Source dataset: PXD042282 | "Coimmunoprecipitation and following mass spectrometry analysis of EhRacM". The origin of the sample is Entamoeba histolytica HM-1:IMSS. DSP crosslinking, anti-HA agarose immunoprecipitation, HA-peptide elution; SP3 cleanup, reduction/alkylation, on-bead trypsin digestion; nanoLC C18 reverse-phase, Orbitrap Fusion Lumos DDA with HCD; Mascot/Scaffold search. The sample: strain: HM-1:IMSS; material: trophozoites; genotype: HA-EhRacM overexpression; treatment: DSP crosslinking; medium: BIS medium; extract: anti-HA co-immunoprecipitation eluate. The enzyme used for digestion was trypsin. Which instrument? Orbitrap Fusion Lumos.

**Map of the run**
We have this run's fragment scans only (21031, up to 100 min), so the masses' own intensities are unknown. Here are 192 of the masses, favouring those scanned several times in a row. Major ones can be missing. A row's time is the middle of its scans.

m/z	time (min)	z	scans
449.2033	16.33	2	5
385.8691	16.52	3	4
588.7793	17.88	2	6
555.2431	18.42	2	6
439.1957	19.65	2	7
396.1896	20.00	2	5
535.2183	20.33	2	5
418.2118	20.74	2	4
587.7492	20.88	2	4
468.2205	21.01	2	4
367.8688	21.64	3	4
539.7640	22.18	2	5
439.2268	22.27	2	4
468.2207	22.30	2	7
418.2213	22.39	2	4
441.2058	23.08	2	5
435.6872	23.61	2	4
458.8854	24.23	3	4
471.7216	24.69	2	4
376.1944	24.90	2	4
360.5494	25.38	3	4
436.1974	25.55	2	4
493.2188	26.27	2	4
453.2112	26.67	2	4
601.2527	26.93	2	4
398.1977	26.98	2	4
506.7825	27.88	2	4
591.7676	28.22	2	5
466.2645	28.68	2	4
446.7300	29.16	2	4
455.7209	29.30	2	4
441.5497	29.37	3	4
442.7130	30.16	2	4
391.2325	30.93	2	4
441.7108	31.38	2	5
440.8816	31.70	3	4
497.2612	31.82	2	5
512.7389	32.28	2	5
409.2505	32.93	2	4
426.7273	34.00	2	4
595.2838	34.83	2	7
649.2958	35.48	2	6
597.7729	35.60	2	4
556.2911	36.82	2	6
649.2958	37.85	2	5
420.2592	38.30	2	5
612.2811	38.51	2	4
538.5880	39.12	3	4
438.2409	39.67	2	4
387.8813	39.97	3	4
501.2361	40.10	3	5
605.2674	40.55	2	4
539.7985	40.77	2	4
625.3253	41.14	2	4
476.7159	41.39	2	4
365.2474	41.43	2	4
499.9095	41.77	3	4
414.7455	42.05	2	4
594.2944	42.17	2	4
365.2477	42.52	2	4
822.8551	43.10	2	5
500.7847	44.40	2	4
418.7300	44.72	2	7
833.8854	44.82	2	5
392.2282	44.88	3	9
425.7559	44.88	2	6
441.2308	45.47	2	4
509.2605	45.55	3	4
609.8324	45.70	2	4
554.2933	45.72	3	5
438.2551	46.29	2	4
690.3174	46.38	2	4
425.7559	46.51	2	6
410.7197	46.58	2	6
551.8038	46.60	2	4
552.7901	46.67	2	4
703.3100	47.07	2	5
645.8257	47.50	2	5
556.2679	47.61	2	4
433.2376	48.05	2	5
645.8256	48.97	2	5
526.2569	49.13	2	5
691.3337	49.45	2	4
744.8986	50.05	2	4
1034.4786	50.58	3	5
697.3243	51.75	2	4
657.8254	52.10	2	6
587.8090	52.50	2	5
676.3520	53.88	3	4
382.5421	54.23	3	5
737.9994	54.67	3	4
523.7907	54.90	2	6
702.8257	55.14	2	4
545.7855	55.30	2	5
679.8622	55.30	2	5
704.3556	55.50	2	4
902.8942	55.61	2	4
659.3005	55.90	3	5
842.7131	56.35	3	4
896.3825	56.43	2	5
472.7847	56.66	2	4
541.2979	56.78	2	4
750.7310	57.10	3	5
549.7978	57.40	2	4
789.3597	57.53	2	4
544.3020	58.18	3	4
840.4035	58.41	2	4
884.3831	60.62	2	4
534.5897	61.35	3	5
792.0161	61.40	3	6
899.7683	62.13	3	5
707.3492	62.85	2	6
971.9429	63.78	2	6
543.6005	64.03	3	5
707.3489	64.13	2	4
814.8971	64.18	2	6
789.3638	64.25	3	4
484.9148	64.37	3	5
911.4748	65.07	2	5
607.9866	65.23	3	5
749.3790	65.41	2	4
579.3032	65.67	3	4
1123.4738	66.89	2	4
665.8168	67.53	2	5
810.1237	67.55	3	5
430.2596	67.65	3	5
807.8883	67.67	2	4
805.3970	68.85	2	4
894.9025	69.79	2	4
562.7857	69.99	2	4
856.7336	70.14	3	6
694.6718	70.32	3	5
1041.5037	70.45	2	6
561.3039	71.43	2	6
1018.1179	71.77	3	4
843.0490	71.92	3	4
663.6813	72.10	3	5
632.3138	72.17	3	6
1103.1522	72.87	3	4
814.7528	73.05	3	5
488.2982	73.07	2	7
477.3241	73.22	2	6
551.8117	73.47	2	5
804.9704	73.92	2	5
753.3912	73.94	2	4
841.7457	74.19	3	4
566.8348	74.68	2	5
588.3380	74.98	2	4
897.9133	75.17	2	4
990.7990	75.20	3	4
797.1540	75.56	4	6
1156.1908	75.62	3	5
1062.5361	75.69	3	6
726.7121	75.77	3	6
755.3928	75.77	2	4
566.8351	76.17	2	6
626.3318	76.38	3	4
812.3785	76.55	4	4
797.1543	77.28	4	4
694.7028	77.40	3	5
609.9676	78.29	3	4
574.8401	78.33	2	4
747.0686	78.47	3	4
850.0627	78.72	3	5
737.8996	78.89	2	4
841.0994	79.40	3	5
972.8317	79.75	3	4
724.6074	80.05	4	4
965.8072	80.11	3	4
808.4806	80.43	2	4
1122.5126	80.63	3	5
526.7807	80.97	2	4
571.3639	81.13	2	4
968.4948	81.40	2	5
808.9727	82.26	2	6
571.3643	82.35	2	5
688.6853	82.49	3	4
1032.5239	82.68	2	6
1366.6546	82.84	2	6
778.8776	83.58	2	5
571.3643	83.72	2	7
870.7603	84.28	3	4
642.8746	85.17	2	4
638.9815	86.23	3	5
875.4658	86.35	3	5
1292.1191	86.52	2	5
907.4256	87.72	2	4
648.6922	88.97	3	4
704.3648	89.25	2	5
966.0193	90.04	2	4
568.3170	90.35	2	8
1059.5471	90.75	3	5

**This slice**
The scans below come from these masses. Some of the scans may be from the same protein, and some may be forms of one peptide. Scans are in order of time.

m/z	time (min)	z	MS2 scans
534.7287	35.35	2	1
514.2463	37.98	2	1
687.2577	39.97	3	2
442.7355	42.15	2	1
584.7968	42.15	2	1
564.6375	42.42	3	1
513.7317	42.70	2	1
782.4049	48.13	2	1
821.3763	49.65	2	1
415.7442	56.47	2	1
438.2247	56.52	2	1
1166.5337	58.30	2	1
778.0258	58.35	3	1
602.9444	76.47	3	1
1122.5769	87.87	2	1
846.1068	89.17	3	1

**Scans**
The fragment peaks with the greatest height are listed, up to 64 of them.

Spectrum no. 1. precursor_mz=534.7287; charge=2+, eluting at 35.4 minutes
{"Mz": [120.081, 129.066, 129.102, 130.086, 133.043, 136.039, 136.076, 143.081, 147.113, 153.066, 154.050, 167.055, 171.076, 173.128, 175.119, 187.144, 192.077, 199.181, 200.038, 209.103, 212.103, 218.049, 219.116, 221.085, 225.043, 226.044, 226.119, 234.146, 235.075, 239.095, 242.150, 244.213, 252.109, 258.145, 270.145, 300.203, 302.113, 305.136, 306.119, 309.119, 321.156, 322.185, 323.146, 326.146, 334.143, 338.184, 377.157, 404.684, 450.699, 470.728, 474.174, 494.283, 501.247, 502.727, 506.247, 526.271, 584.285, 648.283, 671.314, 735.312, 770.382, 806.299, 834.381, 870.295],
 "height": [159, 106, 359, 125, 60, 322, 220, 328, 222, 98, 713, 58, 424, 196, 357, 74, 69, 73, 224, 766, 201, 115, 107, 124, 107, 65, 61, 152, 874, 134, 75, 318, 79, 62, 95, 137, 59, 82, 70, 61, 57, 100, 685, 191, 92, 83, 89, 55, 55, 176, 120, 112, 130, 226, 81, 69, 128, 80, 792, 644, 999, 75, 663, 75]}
Peak assignments: 136.076 = Imm-Y, 171.076 = b2-64, 175.119 = y1, 235.075 = b2, 270.145 = b3-64, 321.156 = y2-17, 334.143 = b3, 338.184 = y2, 501.247 = y3, 502.727 = precursor-64^2+, 584.285 = y4-64, 648.283 = y4, 671.314 = y5-64, 735.312 = y5, 770.382 = y6-64, 834.381 = y6
Likeliest peptide: SM[+15.9949]VSM[+15.9949]YYR
Confidence: firm
From: Rab family GTPase (EHI_122870, C4M5L8)

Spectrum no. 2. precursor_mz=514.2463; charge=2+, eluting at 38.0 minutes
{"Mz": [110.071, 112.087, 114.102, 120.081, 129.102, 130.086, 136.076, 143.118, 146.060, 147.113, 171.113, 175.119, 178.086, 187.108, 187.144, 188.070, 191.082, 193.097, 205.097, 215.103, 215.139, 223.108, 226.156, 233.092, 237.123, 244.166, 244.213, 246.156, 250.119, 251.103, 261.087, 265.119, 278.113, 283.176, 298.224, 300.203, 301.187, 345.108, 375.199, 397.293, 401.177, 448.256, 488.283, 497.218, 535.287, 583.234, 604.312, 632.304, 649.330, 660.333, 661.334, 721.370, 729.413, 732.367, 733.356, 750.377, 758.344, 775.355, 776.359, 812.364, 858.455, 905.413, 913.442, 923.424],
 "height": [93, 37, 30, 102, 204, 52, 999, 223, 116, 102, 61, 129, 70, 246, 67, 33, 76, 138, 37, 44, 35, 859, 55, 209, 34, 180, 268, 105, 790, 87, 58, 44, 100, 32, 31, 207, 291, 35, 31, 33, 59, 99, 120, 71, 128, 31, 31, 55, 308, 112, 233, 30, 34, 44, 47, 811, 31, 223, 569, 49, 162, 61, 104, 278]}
Peak assignments: 120.081 = Imm-F, 129.102 = y1-18, 130.086 = y1-17, 136.076 = Imm-Y, 147.113 = y1, 205.097 = internal FG, 226.156 = y2-18, 237.123 = internal YT-28, 244.166 = y2, 250.119 = a2, 261.087 = b2-17, 265.119 = internal YT, 278.113 = b2, 283.176 = y3-18, 301.187 = y3, 448.256 = y4, 535.287 = y5, 632.304 = y6-17, 649.330 = y6, 732.367 = y7-18, 733.356 = y7-17, 750.377 = y7, 913.442 = y8
Likeliest peptide: NYTNSFGPK
Confidence: firm
From: Antigenic protein P1 (EHI_015380, P20302)

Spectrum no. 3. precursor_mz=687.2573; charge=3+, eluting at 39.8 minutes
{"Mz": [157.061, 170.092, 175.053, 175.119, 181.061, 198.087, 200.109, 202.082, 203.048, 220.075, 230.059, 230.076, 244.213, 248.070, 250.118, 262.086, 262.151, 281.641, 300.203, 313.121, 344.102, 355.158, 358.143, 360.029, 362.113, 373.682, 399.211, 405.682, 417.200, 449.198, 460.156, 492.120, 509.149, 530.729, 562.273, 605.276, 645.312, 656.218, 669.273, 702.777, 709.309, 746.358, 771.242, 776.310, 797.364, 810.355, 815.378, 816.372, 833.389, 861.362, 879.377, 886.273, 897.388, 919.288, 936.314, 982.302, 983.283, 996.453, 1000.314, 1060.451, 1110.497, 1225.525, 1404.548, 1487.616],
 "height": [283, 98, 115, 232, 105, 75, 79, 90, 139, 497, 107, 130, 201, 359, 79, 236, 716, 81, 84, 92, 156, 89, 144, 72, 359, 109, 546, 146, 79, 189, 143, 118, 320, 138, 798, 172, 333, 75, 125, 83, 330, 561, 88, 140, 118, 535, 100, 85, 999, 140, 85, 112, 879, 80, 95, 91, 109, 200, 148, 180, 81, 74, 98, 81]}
Peak assignments: 175.119 = y1, 200.109 = y3^2+, 202.082 = internal SN, 220.075 = a2, 230.059 = b2-18, 230.076 = internal DN, 248.070 = b2, 262.086 = internal NM[+15.9949], 262.151 = y2, 281.641 = y4^2+, 344.102 = b3-18, 355.158 = y5^2+, 362.113 = b3, 373.682 = y6-64^2+, 399.211 = y3, 405.682 = y6^2+, 417.200 = y7-64^2+, 449.198 = y7^2+, 492.120 = b4-17, 509.149 = b4, 530.729 = y8^2+, 562.273 = y4, 645.312 = y5-64, 656.218 = b5, 702.777 = y11^2+, 709.309 = y5, 746.358 = y6-64, 771.242 = b6, 776.310 = y12^2+, 810.355 = y6, 833.389 = y7-64, 879.377 = y7-18, 886.273 = b7, 897.388 = y7, 936.314 = b8-64, 982.302 = b8-18, 983.283 = b8-17, 996.453 = y8-64, 1000.314 = b8, 1060.451 = y8, 1110.497 = y9-64, 1225.525 = y10-64, 1404.548 = y11, 1487.616 = y12-64
Likeliest peptide: C[+57.0215]SNM[+15.9949]FDDNYSTM[+15.9949]YHSR
Confidence: firm
From: Antigenic protein P1 (EHI_015380, P20302)

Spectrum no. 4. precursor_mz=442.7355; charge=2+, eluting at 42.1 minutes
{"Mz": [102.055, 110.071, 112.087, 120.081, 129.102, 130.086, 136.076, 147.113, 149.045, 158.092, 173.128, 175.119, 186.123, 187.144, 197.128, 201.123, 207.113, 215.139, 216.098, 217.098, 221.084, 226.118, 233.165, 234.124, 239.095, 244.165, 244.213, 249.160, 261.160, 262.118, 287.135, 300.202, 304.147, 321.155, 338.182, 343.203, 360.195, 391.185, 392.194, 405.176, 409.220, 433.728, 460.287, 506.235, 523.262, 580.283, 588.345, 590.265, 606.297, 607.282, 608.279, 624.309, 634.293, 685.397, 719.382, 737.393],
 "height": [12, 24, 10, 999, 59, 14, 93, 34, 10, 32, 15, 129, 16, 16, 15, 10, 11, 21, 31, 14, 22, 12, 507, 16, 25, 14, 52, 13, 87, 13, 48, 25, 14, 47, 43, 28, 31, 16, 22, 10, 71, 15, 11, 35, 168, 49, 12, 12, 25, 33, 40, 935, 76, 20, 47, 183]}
Peak assignments: 112.087 = Imm-R-17, 120.081 = Imm-F, 136.076 = Imm-Y, 158.092 = y1-17, 175.119 = y1, 187.144 = internal LT-28, 197.128 = internal LT-18, 215.139 = internal LT, 216.098 = internal TN, 233.165 = a2, 261.160 = b2, 287.135 = internal TNA, 304.147 = y5-17^2+, 321.155 = y2-17, 338.182 = y2, 360.195 = y6-18^2+, 392.194 = y3-17, 409.220 = y3, 433.728 = precursor-18^2+, 506.235 = y4-17, 523.262 = y4, 606.297 = y5-18, 607.282 = y5-17, 624.309 = y5, 719.382 = y6-18, 737.393 = y6
Likeliest peptide: FLTNAYR
Confidence: firm
From: Antigenic protein P1 (EHI_015380, P20302)

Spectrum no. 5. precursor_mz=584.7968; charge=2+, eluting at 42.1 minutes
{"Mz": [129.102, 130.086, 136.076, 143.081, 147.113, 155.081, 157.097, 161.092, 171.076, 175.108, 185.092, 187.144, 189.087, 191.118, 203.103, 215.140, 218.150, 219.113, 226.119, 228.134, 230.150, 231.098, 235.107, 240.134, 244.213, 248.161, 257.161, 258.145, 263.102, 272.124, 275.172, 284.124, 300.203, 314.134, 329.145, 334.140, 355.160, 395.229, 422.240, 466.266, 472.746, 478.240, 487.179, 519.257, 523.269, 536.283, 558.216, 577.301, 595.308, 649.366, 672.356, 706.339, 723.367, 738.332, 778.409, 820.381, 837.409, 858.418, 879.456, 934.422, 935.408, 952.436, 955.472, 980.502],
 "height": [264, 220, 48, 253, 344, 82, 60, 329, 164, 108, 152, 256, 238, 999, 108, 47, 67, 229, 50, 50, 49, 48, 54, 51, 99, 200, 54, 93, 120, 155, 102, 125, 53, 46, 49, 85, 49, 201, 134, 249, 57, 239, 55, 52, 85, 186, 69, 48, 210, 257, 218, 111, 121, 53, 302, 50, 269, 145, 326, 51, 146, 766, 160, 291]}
Peak assignments: 129.102 = y1-18, 130.086 = y1-17, 147.113 = y1, 161.092 = a2, 171.076 = b2-18, 189.087 = b2, 257.161 = y2-18, 258.145 = y2-17, 272.124 = b3-18, 275.172 = y2, 422.240 = y3, 519.257 = y4-17, 536.283 = y4, 649.366 = y5, 778.409 = y6, 879.456 = y7, 980.502 = y8
Likeliest peptide: STTTELNFQK
Confidence: firm
From: Antigenic protein P1 (EHI_015380, P20302)
Probably co-isolated: AFDNQEAFTK (2+, m/z 585.78): 219.113 = b2, 248.161 = y2, 334.140 = b3, 395.229 = y3, 466.266 = y4, 595.308 = y5, 723.367 = y6, 837.409 = y7, 952.436 = y8

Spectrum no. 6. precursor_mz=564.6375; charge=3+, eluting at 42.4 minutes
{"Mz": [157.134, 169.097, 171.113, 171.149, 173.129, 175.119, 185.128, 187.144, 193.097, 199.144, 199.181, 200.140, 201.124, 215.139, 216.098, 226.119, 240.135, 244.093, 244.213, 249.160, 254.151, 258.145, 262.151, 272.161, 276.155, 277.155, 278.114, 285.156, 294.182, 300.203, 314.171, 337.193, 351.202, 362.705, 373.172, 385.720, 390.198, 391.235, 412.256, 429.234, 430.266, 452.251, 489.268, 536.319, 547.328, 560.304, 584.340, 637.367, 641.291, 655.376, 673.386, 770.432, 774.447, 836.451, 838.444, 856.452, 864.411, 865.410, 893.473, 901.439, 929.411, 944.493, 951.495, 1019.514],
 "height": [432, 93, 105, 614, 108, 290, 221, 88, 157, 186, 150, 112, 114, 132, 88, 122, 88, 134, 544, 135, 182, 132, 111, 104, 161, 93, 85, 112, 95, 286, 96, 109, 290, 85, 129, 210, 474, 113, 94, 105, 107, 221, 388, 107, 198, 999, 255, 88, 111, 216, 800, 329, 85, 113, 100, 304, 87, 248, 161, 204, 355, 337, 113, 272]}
Peak assignments: 216.098 = internal GAS, 226.119 = internal PGA, 258.145 = y2-18, 276.155 = y2, 278.114 = internal GGY, 285.156 = internal AVN, 362.705 = b8-18^2+, 373.172 = y3-17, 390.198 = y3, 412.256 = b4-18, 430.266 = b4, 489.268 = y4, 560.304 = y5, 584.340 = b6, 637.367 = b7-18, 655.376 = b7, 673.386 = y6, 836.451 = y7, 838.444 = b10-18, 856.452 = b10, 893.473 = y8, 1019.514 = b11
Likeliest peptide: KVTTPGASGGYLAVNEK
Confidence: firm
From: Antigenic protein P1 (EHI_015380, P20302)

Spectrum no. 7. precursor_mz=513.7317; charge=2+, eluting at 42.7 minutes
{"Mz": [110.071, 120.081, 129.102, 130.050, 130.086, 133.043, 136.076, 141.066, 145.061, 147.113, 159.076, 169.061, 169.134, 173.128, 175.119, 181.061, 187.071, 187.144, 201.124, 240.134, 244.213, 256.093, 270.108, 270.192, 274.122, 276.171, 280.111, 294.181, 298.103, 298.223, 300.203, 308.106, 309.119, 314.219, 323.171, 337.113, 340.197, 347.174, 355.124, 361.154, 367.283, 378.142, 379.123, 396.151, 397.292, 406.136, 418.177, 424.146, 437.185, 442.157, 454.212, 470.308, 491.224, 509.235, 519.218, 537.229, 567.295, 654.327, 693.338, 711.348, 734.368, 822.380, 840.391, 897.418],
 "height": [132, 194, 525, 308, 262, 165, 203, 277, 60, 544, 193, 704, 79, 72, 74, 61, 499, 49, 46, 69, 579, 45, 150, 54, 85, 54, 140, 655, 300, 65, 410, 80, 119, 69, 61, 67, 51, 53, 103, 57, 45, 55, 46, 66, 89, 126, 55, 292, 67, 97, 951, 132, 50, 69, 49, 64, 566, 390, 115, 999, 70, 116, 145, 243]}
Peak assignments: 120.081 = Imm-F, 129.102 = y1-18, 130.086 = y1-17, 133.043 = Imm-C(cam), 145.061 = internal GS, 147.113 = y1, 159.076 = a2, 169.061 = b2-18, 173.128 = internal SL-28, 187.071 = b2, 201.124 = internal SL, 274.122 = internal LC[+57.0215], 276.171 = y2-18, 280.111 = internal C[+57.0215]F-28, 294.181 = y2, 298.103 = b3-18, 308.106 = internal C[+57.0215]F, 347.174 = y6-18^2+, 355.124 = b4-18, 361.154 = internal SLC[+57.0215], 418.177 = internal GSLC[+57.0215], 437.185 = y3-17, 442.157 = b5-18, 454.212 = y3, 567.295 = y4, 654.327 = y5, 693.338 = y6-18, 711.348 = y6, 822.380 = y7-18, 840.391 = y7, 897.418 = y8
Likeliest peptide: EGEGSLC[+57.0215]FK
Confidence: firm
From: Antigenic protein P1 (EHI_015380, P20302)

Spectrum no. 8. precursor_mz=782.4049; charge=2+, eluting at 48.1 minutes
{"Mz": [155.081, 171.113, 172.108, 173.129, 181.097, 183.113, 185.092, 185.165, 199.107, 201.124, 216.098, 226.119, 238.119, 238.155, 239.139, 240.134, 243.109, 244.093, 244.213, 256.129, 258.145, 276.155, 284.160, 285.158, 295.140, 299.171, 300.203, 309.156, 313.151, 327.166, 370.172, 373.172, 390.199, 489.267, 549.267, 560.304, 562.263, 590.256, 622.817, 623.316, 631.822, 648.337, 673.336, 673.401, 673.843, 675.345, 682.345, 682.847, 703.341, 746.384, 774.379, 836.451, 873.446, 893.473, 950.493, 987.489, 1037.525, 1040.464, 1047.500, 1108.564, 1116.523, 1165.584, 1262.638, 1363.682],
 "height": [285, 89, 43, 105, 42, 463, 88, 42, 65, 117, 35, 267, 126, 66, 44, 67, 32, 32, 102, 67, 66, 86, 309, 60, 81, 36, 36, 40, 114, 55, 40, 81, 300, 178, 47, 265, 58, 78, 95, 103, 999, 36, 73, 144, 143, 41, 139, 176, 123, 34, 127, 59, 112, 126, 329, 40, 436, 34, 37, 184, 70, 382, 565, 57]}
Compared with scan 6, the neutral mass is about 128.10 Da lighter. Shared peaks include that scan's y2, y3, y4, y5, y7 and y8.
Peak assignments: 155.081 = internal PG, 171.113 = internal AV, 173.129 = a2, 181.097 = internal TP-18, 183.113 = b2-18, 199.107 = internal TP, 201.124 = b2, 216.098 = internal GAS, 226.119 = internal PGA, 238.119 = internal TPG-18, 244.093 = internal NE, 256.129 = internal TPG, 258.145 = y2-18, 276.155 = y2, 284.160 = b3-18, 285.158 = internal AVN, 313.151 = internal PGAS, 327.166 = internal TPGA, 370.172 = internal PGASG, 373.172 = y3-17, 390.199 = y3, 489.267 = y4, 560.304 = y5, 622.817 = y13-18^2+, 623.316 = y13-18^2+ iso1, 631.822 = y13^2+, 673.336 = y14-18^2+, 682.345 = y14^2+, 682.847 = y14^2+ iso1, 836.451 = y7, 893.473 = y8, 950.493 = y9, 1037.525 = y10, 1108.564 = y11, 1165.584 = y12, 1262.638 = y13, 1363.682 = y14
Likeliest peptide: VTTPGASGGYLAVNEK
Confidence: firm
From: Antigenic protein P1 (EHI_015380, P20302)

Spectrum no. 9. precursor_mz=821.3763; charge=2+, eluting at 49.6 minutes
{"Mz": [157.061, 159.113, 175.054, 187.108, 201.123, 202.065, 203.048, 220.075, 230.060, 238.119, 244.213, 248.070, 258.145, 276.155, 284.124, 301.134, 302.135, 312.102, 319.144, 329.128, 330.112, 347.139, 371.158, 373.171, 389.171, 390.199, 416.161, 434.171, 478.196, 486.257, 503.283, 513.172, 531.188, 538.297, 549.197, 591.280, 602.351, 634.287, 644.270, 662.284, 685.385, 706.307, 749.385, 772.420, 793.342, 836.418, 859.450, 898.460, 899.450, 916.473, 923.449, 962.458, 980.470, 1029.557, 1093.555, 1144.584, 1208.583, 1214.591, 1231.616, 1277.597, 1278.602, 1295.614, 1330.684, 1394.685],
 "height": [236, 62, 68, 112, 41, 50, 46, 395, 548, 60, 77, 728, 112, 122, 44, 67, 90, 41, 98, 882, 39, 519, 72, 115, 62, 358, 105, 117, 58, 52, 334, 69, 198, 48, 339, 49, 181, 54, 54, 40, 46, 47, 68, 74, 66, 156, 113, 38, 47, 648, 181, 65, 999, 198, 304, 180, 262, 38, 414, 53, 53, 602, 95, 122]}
Peak assignments: 159.113 = internal SV-28, 187.108 = internal SV, 220.075 = a2, 230.060 = b2-18, 248.070 = b2, 258.145 = y2-18, 276.155 = y2, 284.124 = internal VSD-18, 302.135 = internal VSD, 319.144 = a3, 329.128 = b3-18, 347.139 = b3, 373.171 = y3-17, 390.199 = y3, 416.161 = b4-18, 434.171 = b4, 486.257 = y4-17, 503.283 = y4, 531.188 = b5-18, 549.197 = b5, 602.351 = y5, 634.287 = a6, 644.270 = b6-18, 662.284 = b6, 685.385 = y6-64, 749.385 = y6, 772.420 = y7-64, 836.418 = y7, 859.450 = y8-64, 916.473 = y9-64, 923.449 = y8, 962.458 = y9-18, 980.470 = y9, 1029.557 = y10-64, 1093.555 = y10, 1144.584 = y11-64, 1208.583 = y11, 1231.616 = y12-64, 1277.597 = y12-18, 1278.602 = y12-18 iso1, 1295.614 = y12, 1330.684 = y13-64, 1394.685 = y13
Likeliest peptide: C[+57.0215]SVSDIGSSM[+15.9949]VLNEK
Confidence: firm
From: Antigenic protein P1 (EHI_015380, P20302)

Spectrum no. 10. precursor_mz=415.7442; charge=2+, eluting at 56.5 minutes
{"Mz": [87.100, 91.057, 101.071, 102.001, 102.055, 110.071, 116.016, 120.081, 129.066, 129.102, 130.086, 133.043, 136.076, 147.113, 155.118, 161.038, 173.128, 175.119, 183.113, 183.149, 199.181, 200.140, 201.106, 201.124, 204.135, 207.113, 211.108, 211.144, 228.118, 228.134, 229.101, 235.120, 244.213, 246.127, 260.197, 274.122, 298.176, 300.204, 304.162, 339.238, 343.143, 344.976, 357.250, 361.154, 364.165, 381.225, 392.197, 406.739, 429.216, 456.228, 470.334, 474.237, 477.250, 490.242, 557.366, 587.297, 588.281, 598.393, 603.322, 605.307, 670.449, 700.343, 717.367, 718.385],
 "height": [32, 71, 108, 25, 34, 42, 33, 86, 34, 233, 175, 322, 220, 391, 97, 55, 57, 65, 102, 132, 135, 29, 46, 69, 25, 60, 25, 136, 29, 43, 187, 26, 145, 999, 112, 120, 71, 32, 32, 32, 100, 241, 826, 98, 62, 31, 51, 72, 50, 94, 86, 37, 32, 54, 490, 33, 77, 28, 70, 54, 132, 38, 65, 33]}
Peak assignments: 129.102 = y1-18, 130.086 = y1-17, 133.043 = a1, 147.113 = y1, 173.128 = internal LS-28, 183.113 = internal LS-18, 183.149 = internal LP-28, 201.124 = internal LS, 211.144 = internal LP, 246.127 = a2, 260.197 = y2, 274.122 = b2, 298.176 = internal SLP, 339.238 = y3-18, 343.143 = b3-18, 357.250 = y3, 361.154 = b3, 406.739 = precursor-18^2+, 456.228 = b4-18, 470.334 = y4, 474.237 = b4, 557.366 = y5, 670.449 = y6
Likeliest peptide: C[+57.0215]LSLPLK
Confidence: firm
From: Antigenic protein P1 (EHI_015380, P20302)

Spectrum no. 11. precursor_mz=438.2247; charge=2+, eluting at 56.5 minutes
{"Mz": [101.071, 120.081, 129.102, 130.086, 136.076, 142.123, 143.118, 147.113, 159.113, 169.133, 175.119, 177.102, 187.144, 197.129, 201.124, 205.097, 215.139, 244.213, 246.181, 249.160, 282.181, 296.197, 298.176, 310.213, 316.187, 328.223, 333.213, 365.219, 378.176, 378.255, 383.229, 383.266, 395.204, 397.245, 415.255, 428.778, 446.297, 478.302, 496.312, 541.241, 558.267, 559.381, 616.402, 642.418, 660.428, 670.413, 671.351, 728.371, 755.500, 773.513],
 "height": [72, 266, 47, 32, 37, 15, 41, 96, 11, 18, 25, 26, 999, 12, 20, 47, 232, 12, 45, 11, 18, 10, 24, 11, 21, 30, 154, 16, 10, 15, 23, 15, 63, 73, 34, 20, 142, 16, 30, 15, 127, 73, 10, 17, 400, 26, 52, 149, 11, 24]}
Peak assignments: 120.081 = Imm-F, 136.076 = Imm-Y, 175.119 = y1, 177.102 = a2, 205.097 = b2, 378.176 = y3-17, 395.204 = y3, 541.241 = y4-17, 558.267 = y4, 671.351 = y5, 728.371 = y6
Likeliest peptide: FGLYGYR
Confidence: firm
From: Antigenic protein P1 (EHI_015380, P20302)
Probably co-isolated: TLTIISVK (2+, m/z 437.78): 147.113 = y1, 215.139 = b2, 246.181 = y2, 316.187 = b3, 333.213 = y3, 446.297 = y4, 559.381 = y5, 660.428 = y6, 773.513 = y7

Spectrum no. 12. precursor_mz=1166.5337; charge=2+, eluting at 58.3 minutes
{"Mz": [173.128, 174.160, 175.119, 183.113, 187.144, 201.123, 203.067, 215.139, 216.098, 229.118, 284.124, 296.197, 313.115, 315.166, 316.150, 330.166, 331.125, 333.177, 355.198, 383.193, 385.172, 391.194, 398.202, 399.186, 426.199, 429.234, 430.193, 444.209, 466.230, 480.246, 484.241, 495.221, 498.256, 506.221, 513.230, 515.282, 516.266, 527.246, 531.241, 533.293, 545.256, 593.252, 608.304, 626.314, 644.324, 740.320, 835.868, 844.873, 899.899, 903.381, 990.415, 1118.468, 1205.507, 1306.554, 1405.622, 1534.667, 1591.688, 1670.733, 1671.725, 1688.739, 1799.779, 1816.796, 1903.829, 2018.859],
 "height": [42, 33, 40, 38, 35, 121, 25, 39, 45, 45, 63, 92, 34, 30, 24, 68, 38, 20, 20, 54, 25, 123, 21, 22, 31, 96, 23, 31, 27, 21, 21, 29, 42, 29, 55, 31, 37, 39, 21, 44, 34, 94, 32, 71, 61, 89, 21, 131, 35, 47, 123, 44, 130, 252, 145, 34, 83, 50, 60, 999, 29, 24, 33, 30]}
Peak assignments: 173.128 = a2, 175.119 = y1, 183.113 = b2-18, 187.144 = internal TI-28, 201.123 = b2, 203.067 = internal DS, 215.139 = internal TI, 216.098 = internal SQ, 229.118 = internal ID, 284.124 = internal PGE, 296.197 = b3-18, 313.115 = internal DSQ-18, 316.150 = internal IDS, 330.166 = internal TID, 331.125 = internal DSQ, 383.193 = internal PGEV, 391.194 = y3, 429.234 = b4, 444.209 = internal IDSQ, 484.241 = internal PGEVT, 498.256 = b5-18, 506.221 = y4, 516.266 = b5, 593.252 = y5, 626.314 = b6-18, 644.324 = b6, 740.320 = y6, 835.868 = y15-18^2+, 844.873 = y15^2+, 899.899 = y16-18^2+, 903.381 = y7, 990.415 = y8, 1118.468 = y9, 1205.507 = y10, 1306.554 = y11, 1405.622 = y12, 1534.667 = y13, 1591.688 = y14, 1670.733 = y15-18, 1671.725 = y15-17, 1688.739 = y15, 1799.779 = y16-17, 1816.796 = y16, 1903.829 = y17, 2018.859 = y18
Likeliest peptide: VTIDSQPGEVTSQSYFSDSER
Confidence: firm
From: Antigenic protein P1 (EHI_015380, P20302)

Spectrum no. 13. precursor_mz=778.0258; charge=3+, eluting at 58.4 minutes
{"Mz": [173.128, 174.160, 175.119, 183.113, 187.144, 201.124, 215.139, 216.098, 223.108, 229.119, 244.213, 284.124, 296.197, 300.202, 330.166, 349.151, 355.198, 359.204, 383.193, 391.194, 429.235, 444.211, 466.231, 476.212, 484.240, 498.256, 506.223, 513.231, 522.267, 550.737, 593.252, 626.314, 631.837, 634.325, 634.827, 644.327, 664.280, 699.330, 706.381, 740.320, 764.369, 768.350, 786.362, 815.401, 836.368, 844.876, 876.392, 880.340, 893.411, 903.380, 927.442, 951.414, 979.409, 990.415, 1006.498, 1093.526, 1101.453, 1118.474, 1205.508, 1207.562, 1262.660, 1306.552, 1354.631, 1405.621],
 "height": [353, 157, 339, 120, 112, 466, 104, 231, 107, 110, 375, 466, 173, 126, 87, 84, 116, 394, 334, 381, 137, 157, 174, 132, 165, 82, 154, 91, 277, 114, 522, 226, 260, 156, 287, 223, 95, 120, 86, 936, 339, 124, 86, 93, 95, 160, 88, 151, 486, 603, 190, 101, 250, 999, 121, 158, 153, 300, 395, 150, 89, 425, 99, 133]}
Same neutral mass as scan 12, in a different charge state and at about the same time. The peaks in common include scan 12's y6, y7, y8, y9, y10, y11, y12 and y15^2+.
Peak assignments: 173.128 = a2, 175.119 = y1, 183.113 = b2-18, 187.144 = internal TI-28, 201.124 = b2, 215.139 = internal TI, 216.098 = internal SQ, 229.119 = internal ID, 284.124 = internal PGE, 296.197 = b3-18, 330.166 = internal TID, 383.193 = internal PGEV, 391.194 = y3, 429.235 = b4, 444.211 = internal IDSQ, 484.240 = internal PGEVT, 498.256 = b5-18, 506.223 = y4, 550.737 = y9-18^2+, 593.252 = y5, 626.314 = b6-18, 644.327 = b6, 740.320 = y6, 836.368 = y15-17^2+, 844.876 = y15^2+, 903.380 = y7, 927.442 = b9, 990.415 = y8, 1101.453 = y9-17, 1118.474 = y9, 1205.508 = y10, 1306.552 = y11, 1405.621 = y12
Likeliest peptide: VTIDSQPGEVTSQSYFSDSER
Confidence: firm
From: Antigenic protein P1 (EHI_015380, P20302)

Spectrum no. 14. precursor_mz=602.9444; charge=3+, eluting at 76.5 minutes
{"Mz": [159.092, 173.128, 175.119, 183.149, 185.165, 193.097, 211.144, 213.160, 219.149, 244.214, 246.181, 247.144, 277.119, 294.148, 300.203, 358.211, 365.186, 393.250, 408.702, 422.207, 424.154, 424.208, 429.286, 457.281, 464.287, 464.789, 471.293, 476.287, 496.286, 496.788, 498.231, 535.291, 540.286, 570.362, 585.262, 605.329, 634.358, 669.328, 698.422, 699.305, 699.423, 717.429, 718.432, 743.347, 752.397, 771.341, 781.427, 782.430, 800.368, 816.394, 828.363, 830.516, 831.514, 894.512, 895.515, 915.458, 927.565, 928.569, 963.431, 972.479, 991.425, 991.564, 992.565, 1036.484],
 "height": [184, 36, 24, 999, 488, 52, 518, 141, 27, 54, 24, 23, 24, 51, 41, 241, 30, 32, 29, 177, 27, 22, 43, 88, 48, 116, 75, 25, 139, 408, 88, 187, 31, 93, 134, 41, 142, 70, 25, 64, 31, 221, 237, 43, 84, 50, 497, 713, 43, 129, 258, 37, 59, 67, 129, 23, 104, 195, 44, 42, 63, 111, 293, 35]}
Peak assignments: 159.092 = Imm-W, 246.181 = y2, 393.250 = y3, 408.702 = y6^2+, 476.287 = y4-64, 498.231 = b4, 540.286 = y4, 585.262 = b5, 605.329 = y5-64, 669.328 = y5, 743.347 = a6, 752.397 = y6-64, 771.341 = b6, 800.368 = a7, 816.394 = y6, 828.363 = b7, 915.458 = y7-64, 963.431 = a8, 972.479 = y8-64, 991.425 = b8, 1036.484 = y8
Likeliest peptide: RPEDSWGYFEM[+15.9949]FVK
Confidence: good
From: Antigenic protein P1 (EHI_015380, P20302)
Probably co-isolated: LVPIFVLGAM[+15.9949]K (2+, m/z 602.36): 213.160 = b2, 294.148 = y2, 365.186 = y3, 422.207 = y4, 535.291 = y5, 570.362 = b5, 634.358 = y6, 781.427 = y7, 894.512 = y8, 991.564 = y9

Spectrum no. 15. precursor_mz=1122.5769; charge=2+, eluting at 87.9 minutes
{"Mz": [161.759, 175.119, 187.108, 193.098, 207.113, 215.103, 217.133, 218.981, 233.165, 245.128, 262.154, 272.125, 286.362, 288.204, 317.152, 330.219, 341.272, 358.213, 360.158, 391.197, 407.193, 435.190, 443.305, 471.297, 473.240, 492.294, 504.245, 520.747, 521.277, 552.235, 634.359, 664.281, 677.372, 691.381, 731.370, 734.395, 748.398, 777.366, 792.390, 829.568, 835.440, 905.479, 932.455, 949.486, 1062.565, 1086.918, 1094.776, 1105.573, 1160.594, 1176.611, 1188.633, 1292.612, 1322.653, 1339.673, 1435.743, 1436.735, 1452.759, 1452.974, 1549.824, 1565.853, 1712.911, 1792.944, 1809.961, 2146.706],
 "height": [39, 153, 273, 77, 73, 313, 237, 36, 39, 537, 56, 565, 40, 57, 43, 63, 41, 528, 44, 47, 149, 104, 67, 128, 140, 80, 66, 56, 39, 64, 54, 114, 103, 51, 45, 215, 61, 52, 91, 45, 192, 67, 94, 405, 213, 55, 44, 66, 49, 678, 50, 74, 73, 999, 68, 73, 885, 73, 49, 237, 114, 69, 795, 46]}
Peak assignments: 175.119 = y1, 187.108 = a2, 215.103 = b2, 217.133 = internal PF-28, 245.128 = internal PF, 272.125 = b3, 288.204 = y2, 358.213 = internal PFI, 391.197 = internal LYN, 407.193 = a4, 435.190 = b4, 471.297 = internal PFIL, 492.294 = y4, 521.277 = internal YPFI, 634.359 = internal PFILY, 677.372 = y6, 734.395 = y7, 792.390 = b7, 835.440 = y8, 905.479 = b8, 932.455 = y9-17, 949.486 = y9, 1062.565 = y10, 1176.611 = y11, 1322.653 = y12-17, 1339.673 = y12, 1435.743 = y13-17, 1436.735 = y13-17 iso1, 1452.759 = y13, 1565.853 = y14, 1712.911 = y15, 1792.944 = y16-17, 1809.961 = y16
Likeliest peptide: DVGYPFILYNLNTGGQGFIR
Confidence: firm
From: Antigenic protein P1 (EHI_015380, P20302)

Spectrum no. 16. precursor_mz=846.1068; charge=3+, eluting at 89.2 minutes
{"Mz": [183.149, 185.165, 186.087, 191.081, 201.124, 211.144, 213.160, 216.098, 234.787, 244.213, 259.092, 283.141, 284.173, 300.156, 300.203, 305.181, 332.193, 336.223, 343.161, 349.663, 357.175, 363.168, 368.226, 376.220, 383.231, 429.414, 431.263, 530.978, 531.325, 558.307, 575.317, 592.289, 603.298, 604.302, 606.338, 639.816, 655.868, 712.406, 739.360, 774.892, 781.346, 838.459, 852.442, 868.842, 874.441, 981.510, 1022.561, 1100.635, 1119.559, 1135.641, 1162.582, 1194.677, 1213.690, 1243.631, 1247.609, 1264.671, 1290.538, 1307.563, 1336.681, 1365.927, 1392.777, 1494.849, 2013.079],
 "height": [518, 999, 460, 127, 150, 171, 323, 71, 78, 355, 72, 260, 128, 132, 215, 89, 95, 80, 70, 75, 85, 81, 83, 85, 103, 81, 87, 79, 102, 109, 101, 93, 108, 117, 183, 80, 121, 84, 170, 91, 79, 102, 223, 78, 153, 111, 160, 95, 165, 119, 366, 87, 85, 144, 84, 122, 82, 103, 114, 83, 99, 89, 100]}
Peak assignments: 185.165 = a2, 201.124 = y2-17, 213.160 = b2, 300.156 = internal ELG, 305.181 = y3, 376.220 = y4, 431.263 = internal GILF, 592.289 = y6, 739.360 = y7, 852.442 = y8, 1022.561 = y10, 1135.641 = y11, 1162.582 = y22^2+, 1264.671 = y12, 1392.777 = y13
Likeliest peptide: LVSSEEGEELAKELGILFSEASAK
Confidence: good
From: Rab family GTPase (EHI_122870, C4M5L8)

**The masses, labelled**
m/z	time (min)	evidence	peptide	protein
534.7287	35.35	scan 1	SM[+15.9949]VSM[+15.9949]YYR	Rab family GTPase (C4M5L8)
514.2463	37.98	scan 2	NYTNSFGPK	EHI_015380
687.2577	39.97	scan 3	C[+57.0215]SNM[+15.9949]FDDNYSTM[+15.9949]YHSR	EHI_015380
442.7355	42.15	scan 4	FLTNAYR	EHI_015380
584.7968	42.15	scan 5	STTTELNFQK	EHI_015380
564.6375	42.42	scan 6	KVTTPGASGGYLAVNEK	EHI_015380
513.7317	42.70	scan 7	EGEGSLC[+57.0215]FK	EHI_015380
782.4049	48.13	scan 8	VTTPGASGGYLAVNEK	EHI_015380
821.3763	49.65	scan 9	C[+57.0215]SVSDIGSSM[+15.9949]VLNEK	EHI_015380
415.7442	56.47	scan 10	C[+57.0215]LSLPLK	EHI_015380
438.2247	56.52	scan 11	FGLYGYR	EHI_015380
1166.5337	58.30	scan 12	VTIDSQPGEVTSQSYFSDSER	EHI_015380
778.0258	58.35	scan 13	VTIDSQPGEVTSQSYFSDSER	EHI_015380
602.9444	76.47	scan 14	RPEDSWGYFEM[+15.9949]FVK	EHI_015380
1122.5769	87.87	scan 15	DVGYPFILYNLNTGGQGFIR	EHI_015380
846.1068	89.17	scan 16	LVSSEEGEELAKELGILFSEASAK	Rab family GTPase (C4M5L8)

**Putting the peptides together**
- Scans 1 and 16: 2 peptides of Rab family GTPase (EHI_122870, C4M5L8). These scans cover residues 69-76 and 126-149 of its 190 residues.
- Scans 2, 3, 4, 5, 6, 7, 8, 9, 10, 11, 12, 13, 14 and 15: 13 peptides of Antigenic protein P1 (EHI_015380, P20302). These scans cover residues 764-783, 801-815, 838-844, 860-866, 873-888, 919-932, 950-959, 995-1003, 1011-1036, 1042-1048 and 1057-1077 of its 1113 residues.